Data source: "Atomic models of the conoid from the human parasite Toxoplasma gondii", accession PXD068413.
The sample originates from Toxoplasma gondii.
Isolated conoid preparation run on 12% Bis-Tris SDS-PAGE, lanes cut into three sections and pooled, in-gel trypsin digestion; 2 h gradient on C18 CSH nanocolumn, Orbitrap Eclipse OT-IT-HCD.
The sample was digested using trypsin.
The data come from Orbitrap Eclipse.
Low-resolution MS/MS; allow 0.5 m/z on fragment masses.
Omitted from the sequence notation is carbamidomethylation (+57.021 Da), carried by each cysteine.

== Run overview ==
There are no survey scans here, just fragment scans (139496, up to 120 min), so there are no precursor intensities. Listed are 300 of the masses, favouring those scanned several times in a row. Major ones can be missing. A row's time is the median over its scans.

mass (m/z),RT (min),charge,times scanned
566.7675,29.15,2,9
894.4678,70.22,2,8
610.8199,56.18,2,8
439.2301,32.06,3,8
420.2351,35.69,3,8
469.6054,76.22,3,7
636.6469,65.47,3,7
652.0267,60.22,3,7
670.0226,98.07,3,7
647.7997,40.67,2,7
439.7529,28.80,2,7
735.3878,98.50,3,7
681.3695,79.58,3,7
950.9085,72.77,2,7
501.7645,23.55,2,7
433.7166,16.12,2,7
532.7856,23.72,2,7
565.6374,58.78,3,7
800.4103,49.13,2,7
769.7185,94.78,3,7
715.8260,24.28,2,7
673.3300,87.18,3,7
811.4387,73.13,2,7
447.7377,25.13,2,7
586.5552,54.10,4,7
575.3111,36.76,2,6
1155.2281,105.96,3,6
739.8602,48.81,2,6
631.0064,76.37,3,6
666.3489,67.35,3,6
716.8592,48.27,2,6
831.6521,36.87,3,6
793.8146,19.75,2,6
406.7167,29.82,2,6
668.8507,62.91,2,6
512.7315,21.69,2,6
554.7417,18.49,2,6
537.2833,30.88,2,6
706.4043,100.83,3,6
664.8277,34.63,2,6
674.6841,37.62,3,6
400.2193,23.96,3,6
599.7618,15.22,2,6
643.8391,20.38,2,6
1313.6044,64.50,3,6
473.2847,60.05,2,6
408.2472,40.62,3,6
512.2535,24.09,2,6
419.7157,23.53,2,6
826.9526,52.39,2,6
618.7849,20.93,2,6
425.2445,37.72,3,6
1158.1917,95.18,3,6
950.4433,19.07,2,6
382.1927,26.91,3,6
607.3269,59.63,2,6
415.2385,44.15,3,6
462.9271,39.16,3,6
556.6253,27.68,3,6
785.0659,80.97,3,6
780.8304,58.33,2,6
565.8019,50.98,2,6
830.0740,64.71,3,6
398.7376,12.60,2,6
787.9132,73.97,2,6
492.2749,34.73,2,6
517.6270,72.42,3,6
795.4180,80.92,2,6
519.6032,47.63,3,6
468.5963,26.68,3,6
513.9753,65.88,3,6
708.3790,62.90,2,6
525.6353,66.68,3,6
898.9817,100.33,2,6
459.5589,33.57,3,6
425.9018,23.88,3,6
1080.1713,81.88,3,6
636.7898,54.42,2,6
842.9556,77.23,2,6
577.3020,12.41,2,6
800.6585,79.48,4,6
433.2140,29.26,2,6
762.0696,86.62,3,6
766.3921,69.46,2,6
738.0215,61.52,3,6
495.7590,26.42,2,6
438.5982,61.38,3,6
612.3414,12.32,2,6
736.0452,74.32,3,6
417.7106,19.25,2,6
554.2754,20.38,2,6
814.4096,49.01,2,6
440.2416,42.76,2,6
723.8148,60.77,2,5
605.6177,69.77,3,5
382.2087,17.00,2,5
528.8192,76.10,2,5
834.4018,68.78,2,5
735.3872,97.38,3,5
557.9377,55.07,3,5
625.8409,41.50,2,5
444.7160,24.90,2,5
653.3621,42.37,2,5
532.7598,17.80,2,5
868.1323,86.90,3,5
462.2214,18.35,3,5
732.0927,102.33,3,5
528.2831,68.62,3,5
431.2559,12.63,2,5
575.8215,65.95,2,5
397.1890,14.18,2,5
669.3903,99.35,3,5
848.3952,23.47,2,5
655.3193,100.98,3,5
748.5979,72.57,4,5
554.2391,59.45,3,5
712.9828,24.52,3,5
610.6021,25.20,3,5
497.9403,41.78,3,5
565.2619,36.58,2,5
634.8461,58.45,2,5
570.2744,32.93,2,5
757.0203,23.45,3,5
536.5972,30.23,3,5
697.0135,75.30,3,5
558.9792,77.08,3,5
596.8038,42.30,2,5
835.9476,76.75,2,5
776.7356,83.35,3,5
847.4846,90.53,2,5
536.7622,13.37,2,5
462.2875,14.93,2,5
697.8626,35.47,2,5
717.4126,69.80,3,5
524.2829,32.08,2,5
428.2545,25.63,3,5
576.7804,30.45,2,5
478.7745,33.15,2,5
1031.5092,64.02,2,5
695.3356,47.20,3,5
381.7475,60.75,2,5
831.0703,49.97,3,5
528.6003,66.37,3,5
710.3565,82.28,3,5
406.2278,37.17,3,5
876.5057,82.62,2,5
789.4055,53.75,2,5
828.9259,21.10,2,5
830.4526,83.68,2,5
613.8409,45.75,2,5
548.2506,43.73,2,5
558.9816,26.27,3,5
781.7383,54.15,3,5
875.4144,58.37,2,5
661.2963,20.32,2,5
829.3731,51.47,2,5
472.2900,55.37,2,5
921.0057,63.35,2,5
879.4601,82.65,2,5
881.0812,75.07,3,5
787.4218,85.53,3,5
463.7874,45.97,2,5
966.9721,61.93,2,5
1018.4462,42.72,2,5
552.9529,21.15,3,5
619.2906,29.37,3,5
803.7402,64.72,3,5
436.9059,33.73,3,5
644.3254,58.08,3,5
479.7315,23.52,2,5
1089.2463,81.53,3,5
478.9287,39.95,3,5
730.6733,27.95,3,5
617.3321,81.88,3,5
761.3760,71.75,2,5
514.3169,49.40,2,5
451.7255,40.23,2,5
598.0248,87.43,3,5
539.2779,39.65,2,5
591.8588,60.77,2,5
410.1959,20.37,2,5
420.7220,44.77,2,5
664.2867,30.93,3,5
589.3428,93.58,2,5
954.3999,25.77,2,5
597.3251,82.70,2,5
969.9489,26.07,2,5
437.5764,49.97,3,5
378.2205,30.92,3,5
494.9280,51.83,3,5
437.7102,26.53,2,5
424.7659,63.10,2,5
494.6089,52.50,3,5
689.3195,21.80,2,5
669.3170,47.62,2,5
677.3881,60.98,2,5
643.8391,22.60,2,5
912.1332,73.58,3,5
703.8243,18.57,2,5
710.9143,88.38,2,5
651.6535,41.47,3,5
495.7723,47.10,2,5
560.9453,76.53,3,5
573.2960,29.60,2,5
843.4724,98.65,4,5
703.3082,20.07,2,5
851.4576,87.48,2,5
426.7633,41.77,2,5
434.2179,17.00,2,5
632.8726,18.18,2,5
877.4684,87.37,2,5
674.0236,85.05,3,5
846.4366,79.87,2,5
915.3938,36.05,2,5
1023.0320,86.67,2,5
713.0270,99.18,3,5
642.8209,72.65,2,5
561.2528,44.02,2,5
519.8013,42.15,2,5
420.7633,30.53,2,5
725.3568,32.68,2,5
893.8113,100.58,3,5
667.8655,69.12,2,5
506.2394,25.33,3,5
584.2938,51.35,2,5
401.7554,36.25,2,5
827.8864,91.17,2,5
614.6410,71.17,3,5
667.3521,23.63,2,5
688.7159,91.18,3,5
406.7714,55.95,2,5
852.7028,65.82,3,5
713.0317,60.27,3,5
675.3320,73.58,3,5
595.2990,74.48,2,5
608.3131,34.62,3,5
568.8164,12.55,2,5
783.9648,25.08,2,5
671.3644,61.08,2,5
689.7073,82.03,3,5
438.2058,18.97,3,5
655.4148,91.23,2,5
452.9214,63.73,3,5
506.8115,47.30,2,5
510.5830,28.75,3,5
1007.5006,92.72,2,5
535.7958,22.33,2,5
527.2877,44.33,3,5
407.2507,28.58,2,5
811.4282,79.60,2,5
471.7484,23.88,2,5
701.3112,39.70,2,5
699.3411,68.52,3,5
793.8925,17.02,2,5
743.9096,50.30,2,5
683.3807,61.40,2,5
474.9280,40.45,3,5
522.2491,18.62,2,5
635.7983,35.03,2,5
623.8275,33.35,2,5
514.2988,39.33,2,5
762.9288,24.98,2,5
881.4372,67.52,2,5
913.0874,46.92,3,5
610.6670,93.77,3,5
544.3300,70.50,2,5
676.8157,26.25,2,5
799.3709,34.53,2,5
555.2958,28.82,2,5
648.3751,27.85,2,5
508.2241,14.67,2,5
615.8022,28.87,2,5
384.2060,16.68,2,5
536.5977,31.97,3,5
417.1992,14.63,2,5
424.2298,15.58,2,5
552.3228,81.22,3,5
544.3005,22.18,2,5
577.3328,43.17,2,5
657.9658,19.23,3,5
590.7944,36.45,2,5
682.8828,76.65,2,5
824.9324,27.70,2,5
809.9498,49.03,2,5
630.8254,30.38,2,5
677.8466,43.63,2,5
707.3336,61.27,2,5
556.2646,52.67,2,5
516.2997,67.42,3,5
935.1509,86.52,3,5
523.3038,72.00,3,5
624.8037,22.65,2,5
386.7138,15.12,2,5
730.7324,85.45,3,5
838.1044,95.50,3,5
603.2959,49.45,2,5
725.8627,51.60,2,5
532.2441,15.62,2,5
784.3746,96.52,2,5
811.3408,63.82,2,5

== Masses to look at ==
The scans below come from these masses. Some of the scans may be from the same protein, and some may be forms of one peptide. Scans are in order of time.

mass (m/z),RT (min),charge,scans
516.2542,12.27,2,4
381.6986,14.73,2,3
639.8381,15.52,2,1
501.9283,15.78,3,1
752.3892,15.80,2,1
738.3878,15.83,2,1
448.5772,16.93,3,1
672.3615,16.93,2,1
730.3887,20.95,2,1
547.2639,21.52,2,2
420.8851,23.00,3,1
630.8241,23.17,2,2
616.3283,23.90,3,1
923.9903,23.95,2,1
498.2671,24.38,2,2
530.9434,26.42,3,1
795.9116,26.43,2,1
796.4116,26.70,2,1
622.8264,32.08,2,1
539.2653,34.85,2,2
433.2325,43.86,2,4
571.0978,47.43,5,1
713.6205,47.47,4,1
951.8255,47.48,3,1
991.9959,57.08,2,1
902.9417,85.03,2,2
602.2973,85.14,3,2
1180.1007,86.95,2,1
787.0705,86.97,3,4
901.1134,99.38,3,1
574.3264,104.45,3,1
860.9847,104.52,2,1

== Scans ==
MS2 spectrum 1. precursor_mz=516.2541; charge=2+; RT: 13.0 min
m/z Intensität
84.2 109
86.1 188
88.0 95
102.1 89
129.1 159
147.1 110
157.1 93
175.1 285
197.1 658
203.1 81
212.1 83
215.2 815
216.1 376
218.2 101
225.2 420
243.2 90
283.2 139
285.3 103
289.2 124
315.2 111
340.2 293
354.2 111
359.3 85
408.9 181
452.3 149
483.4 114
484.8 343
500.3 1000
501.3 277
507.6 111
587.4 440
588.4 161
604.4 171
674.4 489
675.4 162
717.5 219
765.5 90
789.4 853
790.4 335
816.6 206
Putative peptide: ELDSSPNAAK - 99%
Fragment ions: 147.1 is y1 +K, 218.2 is y2 +A, 289.2 is y3 +A, 500.3 is y5 +PN, 587.4 is y6 +S, 674.4 is y7 +S, 789.4 is y8 +D, 243.2 is b2 +EL, 129.1 is y1-H2O, 225.2 is b2-H2O, 340.2 is b3-H2O, 102.1 is a1, 215.2 is a2, 507.6 is prec-H2O^2+, 86.1 is immonium L/I, 501.3 is y5 isotope, 588.4 is y6 isotope, 675.4 is y7 isotope, 790.4 is y8 isotope

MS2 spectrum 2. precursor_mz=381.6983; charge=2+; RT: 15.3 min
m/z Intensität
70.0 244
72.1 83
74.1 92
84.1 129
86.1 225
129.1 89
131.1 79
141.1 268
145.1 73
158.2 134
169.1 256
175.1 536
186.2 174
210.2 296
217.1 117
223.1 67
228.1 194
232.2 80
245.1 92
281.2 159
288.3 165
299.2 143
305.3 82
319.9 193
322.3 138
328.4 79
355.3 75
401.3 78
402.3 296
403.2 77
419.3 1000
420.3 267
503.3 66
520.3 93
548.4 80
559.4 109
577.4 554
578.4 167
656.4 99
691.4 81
Putative peptide: ANGTPFR - 99%
Fragment ions: 175.1 is y1 +R, 322.3 is y2 +F, 419.3 is y3 +P, 520.3 is y4 +T, 577.4 is y5 +G, 691.4 is y6 +N, 186.2 is b2 +AN, 401.3 is y3-H2O, 402.3 is y3-NH3, 503.3 is y4-NH3, 559.4 is y5-H2O, 169.1 is b2-NH3, 158.2 is a2 or y1-NH3, 70.0 is immonium P, 403.2 is y3-NH3 isotope, 420.3 is y3 isotope, 578.4 is y5 isotope

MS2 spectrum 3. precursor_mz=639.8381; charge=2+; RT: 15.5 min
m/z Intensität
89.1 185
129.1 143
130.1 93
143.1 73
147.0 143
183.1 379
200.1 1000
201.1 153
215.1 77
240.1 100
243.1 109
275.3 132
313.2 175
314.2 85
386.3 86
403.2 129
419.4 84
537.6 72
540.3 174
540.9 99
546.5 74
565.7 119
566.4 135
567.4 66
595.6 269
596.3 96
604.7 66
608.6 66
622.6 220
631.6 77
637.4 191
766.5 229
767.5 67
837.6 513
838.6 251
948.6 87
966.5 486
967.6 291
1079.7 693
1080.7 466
Putative peptide: AQLEAEAYQKK - 99%
Fragment ions: 147.0 is y1 +K, 275.3 is y2 +K, 403.2 is y3 +Q, 566.4 is y4 +Y, 637.4 is y5 +A, 766.5 is y6 +E, 837.6 is y7 +A, 419.4 is y7^2+, 966.5 is y8 +E, 1079.7 is y9 +L, 540.3 is y9^2+, 604.7 is y10^2+ +Q, 200.1 is b2 +AQ, 313.2 is b3 +L, 129.1 is y1-H2O, 386.3 is y3-NH3, 948.6 is y8-H2O, 595.6 is y10-H2O^2+, 183.1 is b2-NH3, 631.6 is prec-NH3^2+, 567.4 is y4 isotope, 767.5 is y6 isotope, 838.6 is y7 isotope, 967.6 is y8 isotope, 1080.7 is y9 isotope

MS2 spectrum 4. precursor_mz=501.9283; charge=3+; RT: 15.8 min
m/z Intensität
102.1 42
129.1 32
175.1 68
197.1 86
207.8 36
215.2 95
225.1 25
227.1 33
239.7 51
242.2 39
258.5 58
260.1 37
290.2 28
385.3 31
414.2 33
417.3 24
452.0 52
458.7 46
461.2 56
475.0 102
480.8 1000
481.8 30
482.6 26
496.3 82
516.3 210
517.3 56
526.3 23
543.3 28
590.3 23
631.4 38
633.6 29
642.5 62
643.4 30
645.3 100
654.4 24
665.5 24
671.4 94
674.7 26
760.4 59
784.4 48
Putative peptide: RQEQELLEM(ox)RR - 99%
Fragment ions: 175.1 is y1 +R, 417.3 is y6^2+, 414.2 is b3 +RQE, 671.4 is b5 +QE, 784.4 is b6 +L, 590.3 is y4-NH3, 129.1 is a1, 496.3 is prec-H2O^3+

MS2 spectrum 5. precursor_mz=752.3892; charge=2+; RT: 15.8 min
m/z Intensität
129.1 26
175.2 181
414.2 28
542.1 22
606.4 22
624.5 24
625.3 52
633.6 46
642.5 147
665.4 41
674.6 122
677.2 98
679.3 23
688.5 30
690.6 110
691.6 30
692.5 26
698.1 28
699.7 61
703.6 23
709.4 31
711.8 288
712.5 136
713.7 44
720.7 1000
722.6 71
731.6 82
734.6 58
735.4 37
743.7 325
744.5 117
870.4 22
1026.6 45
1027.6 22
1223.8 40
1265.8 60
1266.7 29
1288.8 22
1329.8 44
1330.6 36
Putative peptide: RQEQELLEM(ox)RR - 95%
Fragment ions: 175.2 is y1 +R, 720.7 is y5, 674.6 is y10^2+, 414.2 is b3 +RQE, 1026.6 is b8, 129.1 is a1, 743.7 is prec-H2O^2+, 1027.6 is b8 isotope

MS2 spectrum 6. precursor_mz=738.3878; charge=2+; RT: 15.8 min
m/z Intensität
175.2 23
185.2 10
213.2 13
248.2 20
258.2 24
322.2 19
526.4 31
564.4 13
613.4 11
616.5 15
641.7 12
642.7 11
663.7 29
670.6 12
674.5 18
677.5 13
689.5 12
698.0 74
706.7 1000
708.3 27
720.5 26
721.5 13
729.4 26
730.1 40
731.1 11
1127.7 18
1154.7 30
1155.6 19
Putative peptide: KRQEQELLEM(ox)R - 90%
Fragment ions: 175.2 is y1 +R, 564.4 is y4 +LEM(ox), 1154.7 is b9, 729.4 is prec-H2O^2+, 1155.6 is b9 isotope

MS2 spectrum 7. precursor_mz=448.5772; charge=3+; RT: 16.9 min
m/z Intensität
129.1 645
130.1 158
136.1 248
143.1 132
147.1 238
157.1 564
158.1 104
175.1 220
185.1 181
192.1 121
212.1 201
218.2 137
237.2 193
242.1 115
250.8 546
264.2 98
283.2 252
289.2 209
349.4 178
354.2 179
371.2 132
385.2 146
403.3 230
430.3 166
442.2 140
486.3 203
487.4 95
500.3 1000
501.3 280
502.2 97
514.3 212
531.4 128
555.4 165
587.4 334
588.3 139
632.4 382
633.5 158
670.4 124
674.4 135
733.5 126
Compared with scan 1, this peptide measures about 312.22 Da heavier. Recurring here: scan 1's y1, y2, y3, y5, y6 and y7. Shifted by that mass: that scan's b2 to 555.4 (b5 here).
Putative peptide: ALKELDSSPNAAK - 99%
Fragment ions: 147.1 is y1 +K, 218.2 is y2 +A, 289.2 is y3 +A, 403.3 is y4 +N, 500.3 is y5 +P, 250.8 is y5^2+, 587.4 is y6 +S, 674.4 is y7 +S, 185.1 is b2 +AL, 442.2 is b4 +KE, 555.4 is b5 +L, 670.4 is b6 +D, 129.1 is y1-H2O, 385.2 is y4-H2O, 157.1 is a2, 501.3 is y5 isotope, 588.3 is y6 isotope

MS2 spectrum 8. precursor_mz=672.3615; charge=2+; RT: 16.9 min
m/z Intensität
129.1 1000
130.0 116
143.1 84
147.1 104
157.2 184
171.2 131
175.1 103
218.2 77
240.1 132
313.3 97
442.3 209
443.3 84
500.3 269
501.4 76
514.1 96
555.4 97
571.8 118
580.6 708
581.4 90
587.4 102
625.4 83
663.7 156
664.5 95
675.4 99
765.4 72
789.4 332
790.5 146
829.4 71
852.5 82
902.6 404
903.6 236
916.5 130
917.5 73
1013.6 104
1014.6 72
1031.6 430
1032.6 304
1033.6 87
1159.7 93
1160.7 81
Same neutral mass as scan 7, in a different charge state and at about the same time. The peaks in common include scan 7's b4, b5, y1, y2, y5 and y6.
Putative peptide: ALKELDSSPNAAK - 99%
Fragment ions: 147.1 is y1 +K, 218.2 is y2 +A, 500.3 is y5 +PNA, 587.4 is y6 +S, 789.4 is y8 +DS, 902.6 is y9 +L, 1031.6 is y10 +E, 1159.7 is y11 +K, 580.6 is y11^2+, 313.3 is b3 +ALK, 442.3 is b4 +E, 555.4 is b5 +L, 129.1 is y1-H2O, 1013.6 is y10-H2O, 157.2 is a2, 663.7 is prec-H2O^2+, 443.3 is b4 isotope, 501.4 is y5 isotope, 790.5 is y8 isotope, 903.6 is y9 isotope, 1032.6 is y10 isotope, 1160.7 is y11 isotope

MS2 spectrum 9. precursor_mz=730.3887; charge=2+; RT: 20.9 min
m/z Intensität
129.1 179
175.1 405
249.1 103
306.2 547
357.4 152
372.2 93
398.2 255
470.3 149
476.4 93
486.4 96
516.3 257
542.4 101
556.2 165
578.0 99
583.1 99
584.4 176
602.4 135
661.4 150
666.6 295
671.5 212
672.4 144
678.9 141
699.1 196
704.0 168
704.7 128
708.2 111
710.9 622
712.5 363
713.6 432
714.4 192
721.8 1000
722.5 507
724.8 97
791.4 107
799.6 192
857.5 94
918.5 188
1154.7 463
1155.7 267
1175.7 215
Putative peptide: KRQEQELLEMR - 99%
Fragment ions: 175.1 is y1 +R, 306.2 is y2 +M, 661.4 is y5 +LLE, 918.5 is y7 +QE, 1175.7 is y9 +QE, 666.6 is y10^2+ +R, 542.4 is b4, 799.6 is b6 +QE, 1154.7 is b9 +LLE, 578.0 is b9^2+, 721.8 is prec-H2O^2+, 1155.7 is b9 isotope

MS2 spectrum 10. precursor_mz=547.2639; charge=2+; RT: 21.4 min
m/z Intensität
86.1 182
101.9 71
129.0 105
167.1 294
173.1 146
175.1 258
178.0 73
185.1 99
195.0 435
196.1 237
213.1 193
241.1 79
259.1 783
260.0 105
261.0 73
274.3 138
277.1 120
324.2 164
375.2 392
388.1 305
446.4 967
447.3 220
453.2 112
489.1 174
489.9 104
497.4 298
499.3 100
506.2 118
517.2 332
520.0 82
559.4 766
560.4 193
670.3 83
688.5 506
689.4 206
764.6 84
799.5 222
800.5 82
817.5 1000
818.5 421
Putative peptide: EM(ox)EELATVR - 99%
Fragment ions: 175.1 is y1 +R, 274.3 is y2 +V, 375.2 is y3 +T, 446.4 is y4 +A, 559.4 is y5 +L, 688.5 is y6 +E, 817.5 is y7 +E, 277.1 is b2 +EM(ox), 799.5 is y7-H2O, 259.1 is b2-H2O, 388.1 is b3-H2O, 517.2 is b4-H2O, 101.9 is a1, 86.1 is immonium L/I, 447.3 is y4 isotope, 560.4 is y5 isotope, 689.4 is y6 isotope, 800.5 is y7-H2O isotope, 818.5 is y7 isotope

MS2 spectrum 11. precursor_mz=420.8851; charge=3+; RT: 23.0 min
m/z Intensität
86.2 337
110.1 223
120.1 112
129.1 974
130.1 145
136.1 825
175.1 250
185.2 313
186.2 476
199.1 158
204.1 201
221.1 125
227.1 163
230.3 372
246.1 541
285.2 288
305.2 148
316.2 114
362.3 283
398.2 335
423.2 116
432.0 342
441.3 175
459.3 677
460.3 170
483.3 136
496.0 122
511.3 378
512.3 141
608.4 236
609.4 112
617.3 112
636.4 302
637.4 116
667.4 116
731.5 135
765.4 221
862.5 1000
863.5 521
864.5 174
Putative peptide: HM(ox)LLYGAPGTGK - 99%
Fragment ions: 204.1 is y2 +GK, 305.2 is y3 +T, 362.3 is y4 +G, 459.3 is y5 +P, 230.3 is y5^2+, 285.2 is b2 +HM(ox), 398.2 is b3 +L, 511.3 is b4 +L, 731.5 is b6 +YG, 129.1 is y1-H2O, 186.2 is y2-H2O, 483.3 is a4, 441.3 is y5-H2O or b8-H2O^2+, 86.2 is immonium L/I, 110.1 is immonium H, 136.1 is immonium Y, 460.3 is y5 isotope, 512.3 is b4 isotope

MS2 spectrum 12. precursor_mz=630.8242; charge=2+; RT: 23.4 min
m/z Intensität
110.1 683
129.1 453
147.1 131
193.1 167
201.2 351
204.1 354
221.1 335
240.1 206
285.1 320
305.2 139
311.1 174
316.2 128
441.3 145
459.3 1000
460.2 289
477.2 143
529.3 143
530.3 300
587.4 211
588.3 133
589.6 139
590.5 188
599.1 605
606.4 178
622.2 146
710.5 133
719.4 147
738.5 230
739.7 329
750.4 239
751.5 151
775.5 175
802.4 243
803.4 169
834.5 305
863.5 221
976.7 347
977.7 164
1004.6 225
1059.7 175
Same neutral mass as scan 11, at another charge and at about the same time. The peaks in common include that scan's b2, y2, y3 and y5.
Putative peptide: HM(ox)LLYGAPGTGK - 99%
Fragment ions: 147.1 is y1 +K, 204.1 is y2 +G, 305.2 is y3 +T, 459.3 is y5 +PG, 530.3 is y6 +A, 587.4 is y7 +G, 750.4 is y8 +Y, 863.5 is y9 +L, 976.7 is y10 +L, 285.1 is b2 +HM(ox), 802.4 is b7, 529.3 is b10^2+ +PGT, 129.1 is y1-H2O, 441.3 is y5-H2O, 622.2 is prec-H2O^2+, 460.2 is y5 isotope, 751.5 is y8 isotope, 977.7 is y10 isotope

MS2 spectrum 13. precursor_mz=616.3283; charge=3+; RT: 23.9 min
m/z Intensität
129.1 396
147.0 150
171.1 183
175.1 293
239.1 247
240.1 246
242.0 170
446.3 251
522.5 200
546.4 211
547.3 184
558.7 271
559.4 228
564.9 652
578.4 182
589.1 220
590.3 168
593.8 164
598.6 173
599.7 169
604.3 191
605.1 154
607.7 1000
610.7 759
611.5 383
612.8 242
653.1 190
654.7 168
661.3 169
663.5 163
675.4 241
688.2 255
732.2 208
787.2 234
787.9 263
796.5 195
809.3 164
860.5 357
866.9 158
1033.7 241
Relative to scan 10, this peptide measures about 753.45 Da heavier. Recurring here: that scan's y1, y4, y5 and y6.
Putative peptide: QKQLQKEM(ox)EELATVR - 99%
Fragment ions: 175.1 is y1 +R, 446.3 is y4 +ATV, 559.4 is y5 +L, 688.2 is y6 +E, 675.4 is y11^2+, 732.2 is y12^2+ +L, 129.1 is b2^2+ +QK, 239.1 is b2-H2O, 610.7 is prec-H2O^3+

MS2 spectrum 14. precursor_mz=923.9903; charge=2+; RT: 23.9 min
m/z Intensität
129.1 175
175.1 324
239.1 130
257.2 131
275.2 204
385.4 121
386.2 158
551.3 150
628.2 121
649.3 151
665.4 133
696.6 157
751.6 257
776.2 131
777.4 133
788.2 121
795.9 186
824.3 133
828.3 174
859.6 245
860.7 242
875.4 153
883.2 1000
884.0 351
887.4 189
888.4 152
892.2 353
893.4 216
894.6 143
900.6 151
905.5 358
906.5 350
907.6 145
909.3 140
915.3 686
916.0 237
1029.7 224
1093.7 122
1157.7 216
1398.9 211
Putative peptide: QKQLQKEM(ox)EELATVR - 90%
Fragment ions: 175.1 is y1 +R, 1093.7 is y9, 795.9 is y13^2+, 257.2 is b2 +QK, 385.4 is b3 +Q, 883.2 is b7, 239.1 is b2-H2O, 915.3 is prec-H2O^2+, 884.0 is b7 isotope

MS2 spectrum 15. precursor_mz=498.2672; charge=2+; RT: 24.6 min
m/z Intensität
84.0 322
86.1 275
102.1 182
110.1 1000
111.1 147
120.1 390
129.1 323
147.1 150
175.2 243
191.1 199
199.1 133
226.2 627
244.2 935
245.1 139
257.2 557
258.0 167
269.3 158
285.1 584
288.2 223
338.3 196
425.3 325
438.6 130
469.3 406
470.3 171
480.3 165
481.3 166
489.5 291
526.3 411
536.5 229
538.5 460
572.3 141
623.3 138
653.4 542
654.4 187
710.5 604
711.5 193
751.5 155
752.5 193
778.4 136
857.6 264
Putative peptide: ENVDIHLR - 99%
Fragment ions: 175.2 is y1 +R, 288.2 is y2 +L, 425.3 is y3 +H, 538.5 is y4 +I, 653.4 is y5 +D, 752.5 is y6 +V, 244.2 is b2 +EN, 226.2 is b2-H2O, 102.1 is a1, 489.5 is prec-H2O^2+, 86.1 is immonium L/I, 110.1 is immonium H, 654.4 is y5 isotope

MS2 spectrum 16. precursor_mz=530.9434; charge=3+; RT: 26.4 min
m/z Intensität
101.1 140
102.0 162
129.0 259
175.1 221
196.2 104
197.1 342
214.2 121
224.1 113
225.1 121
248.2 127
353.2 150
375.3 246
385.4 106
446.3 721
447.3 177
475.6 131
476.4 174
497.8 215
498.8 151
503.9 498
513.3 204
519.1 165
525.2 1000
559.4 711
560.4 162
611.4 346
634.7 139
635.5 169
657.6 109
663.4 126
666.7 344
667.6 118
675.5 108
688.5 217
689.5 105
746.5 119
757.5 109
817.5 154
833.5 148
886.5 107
Against scan 13, the neutral mass is about 256.15 Da lighter. Recurring here: scan 13's y1, y4, y5, y6 and y11^2+.
Putative peptide: QLQKEM(ox)EELATVR - 99%
Fragment ions: 175.1 is y1 +R, 375.3 is y3 +TV, 446.3 is y4 +A, 559.4 is y5 +L, 688.5 is y6 +E, 817.5 is y7 +E, 611.4 is y10^2+ +KEM(ox), 675.5 is y11^2+ +Q, 224.1 is b2-H2O, 353.2 is b3-NH3, 101.1 is a1, 214.2 is a2, 525.2 is prec-H2O^3+, 447.3 is y4 isotope, 560.4 is y5 isotope, 689.5 is y6 isotope

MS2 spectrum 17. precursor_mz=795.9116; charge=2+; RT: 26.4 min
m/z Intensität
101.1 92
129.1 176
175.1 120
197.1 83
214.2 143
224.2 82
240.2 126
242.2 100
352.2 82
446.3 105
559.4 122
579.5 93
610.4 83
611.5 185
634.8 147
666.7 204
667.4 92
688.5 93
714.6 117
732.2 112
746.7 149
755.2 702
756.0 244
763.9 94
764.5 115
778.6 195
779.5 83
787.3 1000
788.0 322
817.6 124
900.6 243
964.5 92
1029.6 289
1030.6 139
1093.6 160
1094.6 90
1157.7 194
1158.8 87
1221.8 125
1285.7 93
Same neutral mass as scan 16, in a different charge state and at about the same time. The peaks in common include that scan's y1, y4, y5, y6, y7 and y10^2+.
Putative peptide: QLQKEM(ox)EELATVR - 99%
Fragment ions: 175.1 is y1 +R, 446.3 is y4 +ATV, 559.4 is y5 +L, 688.5 is y6 +E, 817.6 is y7 +E, 964.5 is y8 +M(ox), 1093.6 is y9 +E, 1221.8 is y10 +K, 611.5 is y10^2+, 732.2 is y12^2+ +LQ, 242.2 is b2 +QL, 224.2 is b2-H2O, 352.2 is b3-H2O, 610.4 is b5-NH3, 101.1 is a1, 214.2 is a2, 787.3 is prec-H2O^2+, 1094.6 is y9 isotope

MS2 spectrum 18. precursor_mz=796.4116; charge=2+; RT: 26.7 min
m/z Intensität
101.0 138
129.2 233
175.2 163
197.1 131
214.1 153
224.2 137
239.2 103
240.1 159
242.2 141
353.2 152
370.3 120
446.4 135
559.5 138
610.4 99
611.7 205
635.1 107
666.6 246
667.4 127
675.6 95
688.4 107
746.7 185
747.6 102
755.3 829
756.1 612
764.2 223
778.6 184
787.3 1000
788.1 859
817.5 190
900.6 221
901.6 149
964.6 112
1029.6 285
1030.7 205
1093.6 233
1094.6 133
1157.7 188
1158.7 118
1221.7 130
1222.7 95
Putative peptide: QLQKEM(ox)EELATVR via the M+1 peak - 99%
Fragment ions: 175.2 is y1 +R, 446.4 is y4 +ATV, 559.5 is y5 +L, 688.4 is y6 +E, 817.5 is y7 +E, 964.6 is y8 +M(ox), 1093.6 is y9 +E, 1221.7 is y10 +K, 611.7 is y10^2+, 675.6 is y11^2+ +Q, 242.2 is b2 +QL, 370.3 is b3 +Q, 666.6 is y11-H2O^2+, 224.2 is b2-H2O, 353.2 is b3-NH3, 610.4 is b5-NH3, 101.0 is a1, 214.1 is a2, 787.3 is prec-H2O^2+, 1094.6 is y9 isotope, 1222.7 is y10 isotope

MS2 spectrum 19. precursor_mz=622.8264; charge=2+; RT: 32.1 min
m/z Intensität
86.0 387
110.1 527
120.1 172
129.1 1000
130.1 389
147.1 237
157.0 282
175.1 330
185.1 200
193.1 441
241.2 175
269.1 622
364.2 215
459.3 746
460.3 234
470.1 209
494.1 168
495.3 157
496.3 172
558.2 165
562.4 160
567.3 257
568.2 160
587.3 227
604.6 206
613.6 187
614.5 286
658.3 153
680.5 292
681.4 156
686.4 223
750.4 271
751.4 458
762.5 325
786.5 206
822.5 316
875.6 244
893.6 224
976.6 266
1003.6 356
Against scan 11, the neutral mass is about 16.00 Da lighter. Recurring here: that scan's y5. Moved by the same mass: that scan's b2 to 269.1, b4 to 495.3.
Putative peptide: HMLLYGAPGTGK - 90%
Fragment ions: 147.1 is y1 +K, 459.3 is y5, 587.3 is y7 +GA, 750.4 is y8 +Y, 976.6 is y10 +LL, 269.1 is b2 +HM, 495.3 is b4 +LL, 658.3 is b5 +Y, 786.5 is b7 +GA, 129.1 is y1-H2O, 364.2 is b3-H2O, 241.2 is a2, 613.6 is prec-H2O^2+, 86.0 is immonium L/I, 460.3 is y5 isotope

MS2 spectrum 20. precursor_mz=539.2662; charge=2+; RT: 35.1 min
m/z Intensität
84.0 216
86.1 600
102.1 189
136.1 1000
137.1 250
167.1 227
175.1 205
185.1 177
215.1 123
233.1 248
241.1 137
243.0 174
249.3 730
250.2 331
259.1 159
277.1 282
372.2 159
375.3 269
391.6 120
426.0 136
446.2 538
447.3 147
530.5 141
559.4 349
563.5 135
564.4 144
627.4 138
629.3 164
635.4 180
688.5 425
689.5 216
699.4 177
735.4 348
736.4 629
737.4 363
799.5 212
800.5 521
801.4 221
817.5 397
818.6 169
Relative to scan 10, the neutral mass is about 16.00 Da lighter. Recurring here: scan 10's y1, y3, y4, y5, y6 and y7.
Putative peptide: EMEELATVR - 99%
Fragment ions: 175.1 is y1 +R, 375.3 is y3 +TV, 446.2 is y4 +A, 559.4 is y5 +L, 688.5 is y6 +E, 817.5 is y7 +E, 800.5 is y7-NH3, 243.0 is b2-H2O, 372.2 is b3-H2O, 102.1 is a1, 233.1 is a2, 530.5 is prec-H2O^2+, 86.1 is immonium L/I, 447.3 is y4 isotope, 689.5 is y6 isotope, 801.4 is y7-NH3 isotope, 818.6 is y7 isotope

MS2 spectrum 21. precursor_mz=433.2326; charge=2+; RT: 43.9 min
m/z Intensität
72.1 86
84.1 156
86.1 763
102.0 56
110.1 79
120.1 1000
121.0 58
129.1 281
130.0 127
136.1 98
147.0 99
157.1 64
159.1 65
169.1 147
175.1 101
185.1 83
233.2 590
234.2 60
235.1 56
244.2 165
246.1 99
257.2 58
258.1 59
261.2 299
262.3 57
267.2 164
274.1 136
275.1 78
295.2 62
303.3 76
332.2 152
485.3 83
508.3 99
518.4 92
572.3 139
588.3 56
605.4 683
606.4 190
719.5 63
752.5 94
Putative peptide: LFSWANK - 99%
Fragment ions: 147.0 is y1 +K, 332.2 is y3 +AN, 518.4 is y4 +W, 303.3 is y5^2+ +S, 752.5 is y6 +F, 719.5 is b6, 129.1 is y1-H2O, 233.2 is a2, 244.2 is y2-NH3 or b2-NH3, 261.2 is y2 or b2, 605.4 is y5 or b5, 120.1 is immonium F, 159.1 is immonium W

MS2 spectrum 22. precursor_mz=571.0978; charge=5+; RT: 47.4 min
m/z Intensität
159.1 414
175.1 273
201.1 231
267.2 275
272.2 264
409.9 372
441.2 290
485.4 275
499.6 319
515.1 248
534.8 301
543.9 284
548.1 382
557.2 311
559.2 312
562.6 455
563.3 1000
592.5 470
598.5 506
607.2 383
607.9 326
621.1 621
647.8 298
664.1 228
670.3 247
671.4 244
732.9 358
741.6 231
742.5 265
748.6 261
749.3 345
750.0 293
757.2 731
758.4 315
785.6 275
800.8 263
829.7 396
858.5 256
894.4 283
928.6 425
Putative peptide: KLQDQQKQNEVWLEQQHQQFLR - 90%
Fragment ions: 175.1 is y1 +R, 563.3 is y4 +QFL, 664.1 is y10^2+, 757.2 is y11^2+ +W, 485.4 is b4, 499.6 is b8^2+, 621.1 is b10^2+ +NE, 670.3 is b11^2+ +V, 159.1 is immonium W

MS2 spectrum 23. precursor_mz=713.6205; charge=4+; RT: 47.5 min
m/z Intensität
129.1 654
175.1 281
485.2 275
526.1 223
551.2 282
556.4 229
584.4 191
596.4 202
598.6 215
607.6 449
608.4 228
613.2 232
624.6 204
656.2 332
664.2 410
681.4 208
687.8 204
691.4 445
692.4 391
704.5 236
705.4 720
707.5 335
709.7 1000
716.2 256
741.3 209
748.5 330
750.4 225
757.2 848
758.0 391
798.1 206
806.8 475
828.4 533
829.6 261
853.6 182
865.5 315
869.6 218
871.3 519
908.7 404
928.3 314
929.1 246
Same neutral mass as scan 22, at another charge and at about the same time. Shared peaks include that scan's b4, y1 and y11^2+.
Putative peptide: KLQDQQKQNEVWLEQQHQQFLR - 99%
Fragment ions: 175.1 is y1 +R, 691.4 is y5, 828.4 is y6 +H, 757.2 is y11^2+, 871.3 is y13^2+ +EV, 928.3 is y14^2+ +N, 704.5 is y16^3+ +KQ, 908.7 is y21^3+, 485.2 is b4, 741.3 is b6 +QQ, 869.6 is b7 +K, 556.4 is b9^2+ +QN, 596.4 is b5-NH3, 613.2 is b5 or y14-H2O^3+, 806.8 is y12^2+ or b19^3+, 829.6 is y6 isotope

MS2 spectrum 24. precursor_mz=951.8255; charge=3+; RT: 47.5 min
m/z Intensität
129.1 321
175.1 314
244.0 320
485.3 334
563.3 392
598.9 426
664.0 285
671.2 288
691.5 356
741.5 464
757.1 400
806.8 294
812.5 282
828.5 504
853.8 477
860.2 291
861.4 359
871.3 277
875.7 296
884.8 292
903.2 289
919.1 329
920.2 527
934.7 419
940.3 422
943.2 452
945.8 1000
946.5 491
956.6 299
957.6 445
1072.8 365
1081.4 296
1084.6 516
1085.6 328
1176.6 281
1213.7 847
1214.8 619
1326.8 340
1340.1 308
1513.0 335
Putative peptide: KLQDQQKQNEVWLEQQHQQFLR via the M+2 peak - 70% or KLQDQQKQN(deam)EVWLEQQHQQFLR via the M+1 peak - 20%
Deamidation and a 13C precursor both add about 1 Da.
Fragment ions (first sequence): 175.1 is y1 +R, 563.3 is y4 +QFL, 691.5 is y5 +Q, 828.5 is y6 +H, 956.6 is y7 +Q, 1084.6 is y8 +Q, 1213.7 is y9 +E, 1326.8 is y10 +L, 664.0 is y10^2+, 757.1 is y11^2+ +W, 871.3 is y13^2+ +EV, 485.3 is b4, 741.5 is b6 +QQ, 884.8 is b14^2+, 1081.4 is b17^2+ +QQH, 875.7 is b14-H2O^2+, 806.8 is y12^2+ or b19^3+, 1085.6 is y8 isotope, 1214.8 is y9 isotope

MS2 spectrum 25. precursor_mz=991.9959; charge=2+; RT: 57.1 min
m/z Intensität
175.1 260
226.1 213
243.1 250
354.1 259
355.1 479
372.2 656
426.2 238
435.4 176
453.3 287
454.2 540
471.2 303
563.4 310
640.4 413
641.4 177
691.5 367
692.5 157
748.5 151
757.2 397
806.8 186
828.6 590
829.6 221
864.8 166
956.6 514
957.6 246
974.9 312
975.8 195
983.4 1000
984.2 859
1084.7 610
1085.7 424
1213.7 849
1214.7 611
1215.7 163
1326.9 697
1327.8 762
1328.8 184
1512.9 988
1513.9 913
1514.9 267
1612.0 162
Compared with scan 22, this peptide measures about 868.48 Da lighter. Recurring here: scan 22's y1, y4 and y11^2+.
Putative peptide: QNEVWLEQQHQQFLR - 99%
Fragment ions: 175.1 is y1 +R, 435.4 is y3 +FL, 563.4 is y4 +Q, 691.5 is y5 +Q, 828.6 is y6 +H, 956.6 is y7 +Q, 1084.7 is y8 +Q, 1213.7 is y9 +E, 1326.9 is y10 +L, 1512.9 is y11 +W, 757.2 is y11^2+, 1612.0 is y12 +V, 806.8 is y12^2+, 243.1 is b2 +QN, 372.2 is b3 +E, 471.2 is b4 +V, 226.1 is b2-NH3, 354.1 is b3-H2O, 355.1 is b3-NH3, 453.3 is b4-H2O, 454.2 is b4-NH3, 640.4 is b5-NH3, 983.4 is prec-H2O^2+, 641.4 is b5-NH3 isotope, 692.5 is y5 isotope, 829.6 is y6 isotope, 957.6 is y7 isotope, 1085.7 is y8 isotope, 1214.7 is y9 isotope, 1513.9 is y11 isotope

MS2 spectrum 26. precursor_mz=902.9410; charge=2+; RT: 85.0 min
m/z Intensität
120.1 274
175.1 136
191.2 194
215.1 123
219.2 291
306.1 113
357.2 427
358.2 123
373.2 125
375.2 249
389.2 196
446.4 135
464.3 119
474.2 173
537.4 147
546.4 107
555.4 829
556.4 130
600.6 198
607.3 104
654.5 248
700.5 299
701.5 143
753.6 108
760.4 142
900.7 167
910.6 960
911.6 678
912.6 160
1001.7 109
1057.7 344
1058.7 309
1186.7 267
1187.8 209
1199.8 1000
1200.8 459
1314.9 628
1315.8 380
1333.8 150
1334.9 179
Putative peptide: VDEQFEFPLPAVEER - 99%
Fragment ions: 175.1 is y1 +R, 700.5 is y6, 910.6 is y8 +PL, 1057.7 is y9 +F, 1186.7 is y10 +E, 1333.8 is y11 +F, 215.1 is b2 +VD, 120.1 is immonium F, 701.5 is y6 isotope, 911.6 is y8 isotope, 1187.8 is y10 isotope

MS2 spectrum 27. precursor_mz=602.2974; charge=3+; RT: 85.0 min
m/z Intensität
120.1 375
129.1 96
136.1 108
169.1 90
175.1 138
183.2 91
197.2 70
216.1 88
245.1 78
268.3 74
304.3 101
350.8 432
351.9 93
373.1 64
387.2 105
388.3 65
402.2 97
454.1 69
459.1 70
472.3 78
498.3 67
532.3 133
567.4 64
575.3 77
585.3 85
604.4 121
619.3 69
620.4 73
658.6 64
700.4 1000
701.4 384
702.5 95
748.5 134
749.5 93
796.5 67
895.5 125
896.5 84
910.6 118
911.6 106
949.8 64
The same neutral mass as scan 26, in a different charge state and at about the same time. Recurring here: that scan's y1, y6 and y8.
Putative peptide: VDEQFEFPLPAVEER - 99%
Fragment ions: 175.1 is y1 +R, 304.3 is y2 +E, 532.3 is y4 +VE, 700.4 is y6 +PA, 350.8 is y6^2+, 910.6 is y8 +PL, 472.3 is b4, 619.3 is b5 +F, 748.5 is b6 +E, 895.5 is b7 +F, 658.6 is y11-H2O^2+, 197.2 is b2-H2O, 120.1 is immonium F, 701.4 is y6 isotope, 896.5 is b7 isotope

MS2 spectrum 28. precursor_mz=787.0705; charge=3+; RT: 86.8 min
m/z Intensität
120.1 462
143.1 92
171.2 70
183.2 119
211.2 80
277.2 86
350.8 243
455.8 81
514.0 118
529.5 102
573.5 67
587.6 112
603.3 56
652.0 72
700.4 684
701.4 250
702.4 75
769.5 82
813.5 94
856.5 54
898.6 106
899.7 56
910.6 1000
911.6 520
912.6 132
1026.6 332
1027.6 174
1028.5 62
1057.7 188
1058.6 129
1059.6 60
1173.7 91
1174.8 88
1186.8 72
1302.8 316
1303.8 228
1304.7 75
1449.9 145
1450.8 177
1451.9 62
Compared with scan 27, the neutral mass is about 554.32 Da heavier. The peaks in common include scan 27's y6, y6^2+ and y8. Moved by the same mass: that scan's b4 to 1026.6 (b9 here), b5 to 1173.7 (b10 here), b6 to 1302.8 (b11 here), b7 to 1449.9 (b12 here).
Putative peptide: AVLDRVDEQFEFPLPAVEER - 99%
Fragment ions: 603.3 is y5, 700.4 is y6 +P, 350.8 is y6^2+, 813.5 is y7 +L, 910.6 is y8 +P, 455.8 is y8^2+, 1057.7 is y9 +F, 529.5 is y9^2+, 1186.8 is y10 +E, 171.2 is b2 +AV, 769.5 is b7, 898.6 is b8 +E, 1026.6 is b9 +Q, 514.0 is b9^2+, 1173.7 is b10 +F, 587.6 is b10^2+, 1302.8 is b11 +E, 652.0 is b11^2+, 1449.9 is b12 +F, 120.1 is immonium F, 701.4 is y6 isotope, 899.7 is b8 isotope, 911.6 is y8 isotope, 1027.6 is b9 isotope, 1058.6 is y9 isotope, 1303.8 is b11 isotope

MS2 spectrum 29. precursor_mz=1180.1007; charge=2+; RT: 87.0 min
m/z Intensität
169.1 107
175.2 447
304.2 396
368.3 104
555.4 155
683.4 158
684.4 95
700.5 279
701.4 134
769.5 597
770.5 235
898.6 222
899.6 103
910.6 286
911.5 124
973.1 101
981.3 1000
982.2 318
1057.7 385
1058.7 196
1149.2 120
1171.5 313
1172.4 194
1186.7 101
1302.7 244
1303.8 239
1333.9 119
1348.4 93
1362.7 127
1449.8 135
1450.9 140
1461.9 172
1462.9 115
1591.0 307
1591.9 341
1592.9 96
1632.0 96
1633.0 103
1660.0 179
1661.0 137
The same neutral mass as scan 28, in a different charge state and at about the same time. Recurring here: scan 28's b7, b8, b11, b12, y6, y8, y9 and y10.
Putative peptide: AVLDRVDEQFEFPLPAVEER - 99%
Fragment ions: 175.2 is y1 +R, 304.2 is y2 +E, 700.5 is y6, 910.6 is y8 +PL, 1057.7 is y9 +F, 1186.7 is y10 +E, 1333.9 is y11 +F, 1461.9 is y12 +Q, 1591.0 is y13 +E, 981.3 is y16^2+ +RVD, 555.4 is b5, 769.5 is b7 +VD, 898.6 is b8 +E, 1302.7 is b11 +QFE, 1449.8 is b12 +F, 1660.0 is b14 +PL, 683.4 is y6-NH3, 1171.5 is prec-H2O^2+, 701.4 is y6 isotope, 770.5 is b7 isotope, 899.6 is b8 isotope, 911.5 is y8 isotope, 1058.7 is y9 isotope, 1303.8 is b11 isotope, 1450.9 is b12 isotope, 1462.9 is y12 isotope, 1591.9 is y13 isotope, 1661.0 is b14 isotope

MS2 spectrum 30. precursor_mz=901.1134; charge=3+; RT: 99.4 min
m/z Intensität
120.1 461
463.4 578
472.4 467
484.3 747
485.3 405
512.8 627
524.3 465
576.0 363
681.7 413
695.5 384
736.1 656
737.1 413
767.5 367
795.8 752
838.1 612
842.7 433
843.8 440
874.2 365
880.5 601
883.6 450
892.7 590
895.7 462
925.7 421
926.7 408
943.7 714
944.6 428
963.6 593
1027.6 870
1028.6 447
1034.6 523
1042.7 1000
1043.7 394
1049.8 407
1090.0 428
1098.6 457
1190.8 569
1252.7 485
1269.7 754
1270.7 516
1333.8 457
Putative peptide: TRLETLQTVFSGVGNAFNELM(ox)SDR - 90%
Fragment ions: 524.3 is y4, 880.5 is y7 +NEL, 1027.6 is y8 +F, 1098.6 is y9 +A, 1269.7 is y11 +GN, 842.7 is b7, 943.7 is b8 +T, 472.4 is b8^2+, 1042.7 is b9 +V, 1333.8 is b12 +FSG, 838.1 is b16^2+, 1090.0 is b20^2+, 925.7 is b8-H2O, 120.1 is immonium F, 944.6 is b8 isotope, 1028.6 is y8 isotope, 1043.7 is b9 isotope, 1270.7 is y11 isotope

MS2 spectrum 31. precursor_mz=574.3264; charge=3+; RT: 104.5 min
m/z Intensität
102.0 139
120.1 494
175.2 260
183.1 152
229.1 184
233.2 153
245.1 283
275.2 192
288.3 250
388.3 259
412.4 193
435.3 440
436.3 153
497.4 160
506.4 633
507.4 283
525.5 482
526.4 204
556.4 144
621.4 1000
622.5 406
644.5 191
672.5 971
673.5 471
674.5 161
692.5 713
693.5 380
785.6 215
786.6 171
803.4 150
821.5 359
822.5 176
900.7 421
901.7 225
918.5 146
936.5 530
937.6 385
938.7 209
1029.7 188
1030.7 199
Putative peptide: KGLLLFIDEADAFLR - 99%
Fragment ions: 175.2 is y1 +R, 288.3 is y2 +L, 435.3 is y3 +F, 506.4 is y4 +A, 621.4 is y5 +D, 692.5 is y6 +A, 821.5 is y7 +E, 936.5 is y8 +D, 412.4 is b4, 672.5 is b6 +LF, 785.6 is b7 +I, 900.7 is b8 +D, 1029.7 is b9 +E, 803.4 is y7-H2O, 918.5 is y8-H2O, 525.5 is b5 or y9^2+, 120.1 is immonium F, 436.3 is y3 isotope, 507.4 is y4 isotope, 622.5 is y5 isotope, 673.5 is b6 isotope, 693.5 is y6 isotope, 822.5 is y7 isotope, 901.7 is b8 isotope, 937.6 is y8 isotope

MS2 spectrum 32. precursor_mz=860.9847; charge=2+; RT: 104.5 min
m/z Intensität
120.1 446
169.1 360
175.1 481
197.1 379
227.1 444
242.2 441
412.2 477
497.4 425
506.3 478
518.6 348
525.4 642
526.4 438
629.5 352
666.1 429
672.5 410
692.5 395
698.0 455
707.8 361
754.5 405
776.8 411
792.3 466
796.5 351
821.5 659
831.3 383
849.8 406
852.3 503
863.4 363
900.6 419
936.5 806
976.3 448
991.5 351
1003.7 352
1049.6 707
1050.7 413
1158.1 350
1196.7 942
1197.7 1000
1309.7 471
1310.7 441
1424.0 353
The same neutral mass as scan 31, at another charge and at about the same time. Recurring here: that scan's b4, b6, b8, y1, y4, y6, y7 and y8.
Putative peptide: KGLLLFIDEADAFLR - 99%
Fragment ions: 175.1 is y1 +R, 506.3 is y4 +AFL, 692.5 is y6 +AD, 821.5 is y7 +E, 936.5 is y8 +D, 1049.6 is y9 +I, 1196.7 is y10 +F, 1309.7 is y11 +L, 412.2 is b4, 672.5 is b6 +LF, 900.6 is b8 +ID, 1197.7 is b11-H2O, 525.4 is b5 or y9^2+, 852.3 is prec-H2O^2+, 120.1 is immonium F, 1050.7 is y9 isotope, 1310.7 is y11 isotope

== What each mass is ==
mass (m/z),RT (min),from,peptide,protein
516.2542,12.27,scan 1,ELDSSPNAAK,"ATPase, AAA family protein (A0A125YNK2)"
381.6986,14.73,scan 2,ANGTPFR,"ATPase, AAA family protein (A0A125YNK2)"
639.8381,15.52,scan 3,AQLEAEAYQKK,"ATPase, AAA family protein (A0A125YNK2)"
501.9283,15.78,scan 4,RQEQELLEM(ox)RR,"ATPase, AAA family protein (A0A125YNK2)"
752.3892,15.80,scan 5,RQEQELLEM(ox)RR,"ATPase, AAA family protein (A0A125YNK2)"
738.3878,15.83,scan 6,KRQEQELLEM(ox)R,"ATPase, AAA family protein (A0A125YNK2)"
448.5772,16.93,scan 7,ALKELDSSPNAAK,"ATPase, AAA family protein (A0A125YNK2)"
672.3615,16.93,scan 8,ALKELDSSPNAAK,"ATPase, AAA family protein (A0A125YNK2)"
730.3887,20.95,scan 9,KRQEQELLEMR,"ATPase, AAA family protein (A0A125YNK2)"
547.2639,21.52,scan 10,EM(ox)EELATVR,"ATPase, AAA family protein (A0A125YNK2)"
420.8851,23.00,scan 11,HM(ox)LLYGAPGTGK,"ATPase, AAA family protein (A0A125YNK2)"
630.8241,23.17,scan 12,HM(ox)LLYGAPGTGK,"ATPase, AAA family protein (A0A125YNK2)"
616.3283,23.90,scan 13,QKQLQKEM(ox)EELATVR,"ATPase, AAA family protein (A0A125YNK2)"
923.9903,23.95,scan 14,QKQLQKEM(ox)EELATVR,"ATPase, AAA family protein (A0A125YNK2)"
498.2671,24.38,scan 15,ENVDIHLR,"ATPase, AAA family protein (A0A125YNK2)"
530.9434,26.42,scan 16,QLQKEM(ox)EELATVR,"ATPase, AAA family protein (A0A125YNK2)"
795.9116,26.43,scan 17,QLQKEM(ox)EELATVR,"ATPase, AAA family protein (A0A125YNK2)"
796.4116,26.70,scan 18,QLQKEM(ox)EELATVR via the M+1 peak,"ATPase, AAA family protein (A0A125YNK2)"
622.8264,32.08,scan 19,HMLLYGAPGTGK,"ATPase, AAA family protein (A0A125YNK2)"
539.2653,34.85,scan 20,EMEELATVR,"ATPase, AAA family protein (A0A125YNK2)"
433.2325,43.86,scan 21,LFSWANK,"ATPase, AAA family protein (A0A125YNK2)"
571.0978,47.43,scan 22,KLQDQQKQNEVWLEQQHQQFLR,"ATPase, AAA family protein (A0A125YNK2)"
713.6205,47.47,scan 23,KLQDQQKQNEVWLEQQHQQFLR,"ATPase, AAA family protein (A0A125YNK2)"
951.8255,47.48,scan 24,KLQDQQKQNEVWLEQQHQQFLR via the M+2 peak (uncertain),"ATPase, AAA family protein (A0A125YNK2)"
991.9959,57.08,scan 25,QNEVWLEQQHQQFLR,"ATPase, AAA family protein (A0A125YNK2)"
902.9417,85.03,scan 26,VDEQFEFPLPAVEER,"ATPase, AAA family protein (A0A125YNK2)"
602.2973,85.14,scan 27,VDEQFEFPLPAVEER,"ATPase, AAA family protein (A0A125YNK2)"
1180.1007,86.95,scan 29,AVLDRVDEQFEFPLPAVEER,"ATPase, AAA family protein (A0A125YNK2)"
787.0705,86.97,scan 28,AVLDRVDEQFEFPLPAVEER,"ATPase, AAA family protein (A0A125YNK2)"
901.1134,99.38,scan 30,TRLETLQTVFSGVGNAFNELM(ox)SDR,"ATPase, AAA family protein (A0A125YNK2)"
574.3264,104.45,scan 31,KGLLLFIDEADAFLR,"ATPase, AAA family protein (A0A125YNK2)"
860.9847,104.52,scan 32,KGLLLFIDEADAFLR,"ATPase, AAA family protein (A0A125YNK2)"

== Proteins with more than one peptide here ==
- Scans 1, 2, 3, 4, 5, 6, 7, 8, 9, 10, 11, 12, 13, 14, 15, 16, 17, 18, 19, 20, 21, 22, 23, 24, 25, 26, 27, 28, 29, 30, 31 and 32: 18 peptides of ATPase, AAA family protein (TGME49_234420, A0A125YNK2). These scans cover residues 47-59, 72-86, 120-151, 157-168, 199-206, 218-241, 335-353, 390-396, 399-413 and 459-478 of its 588 residues.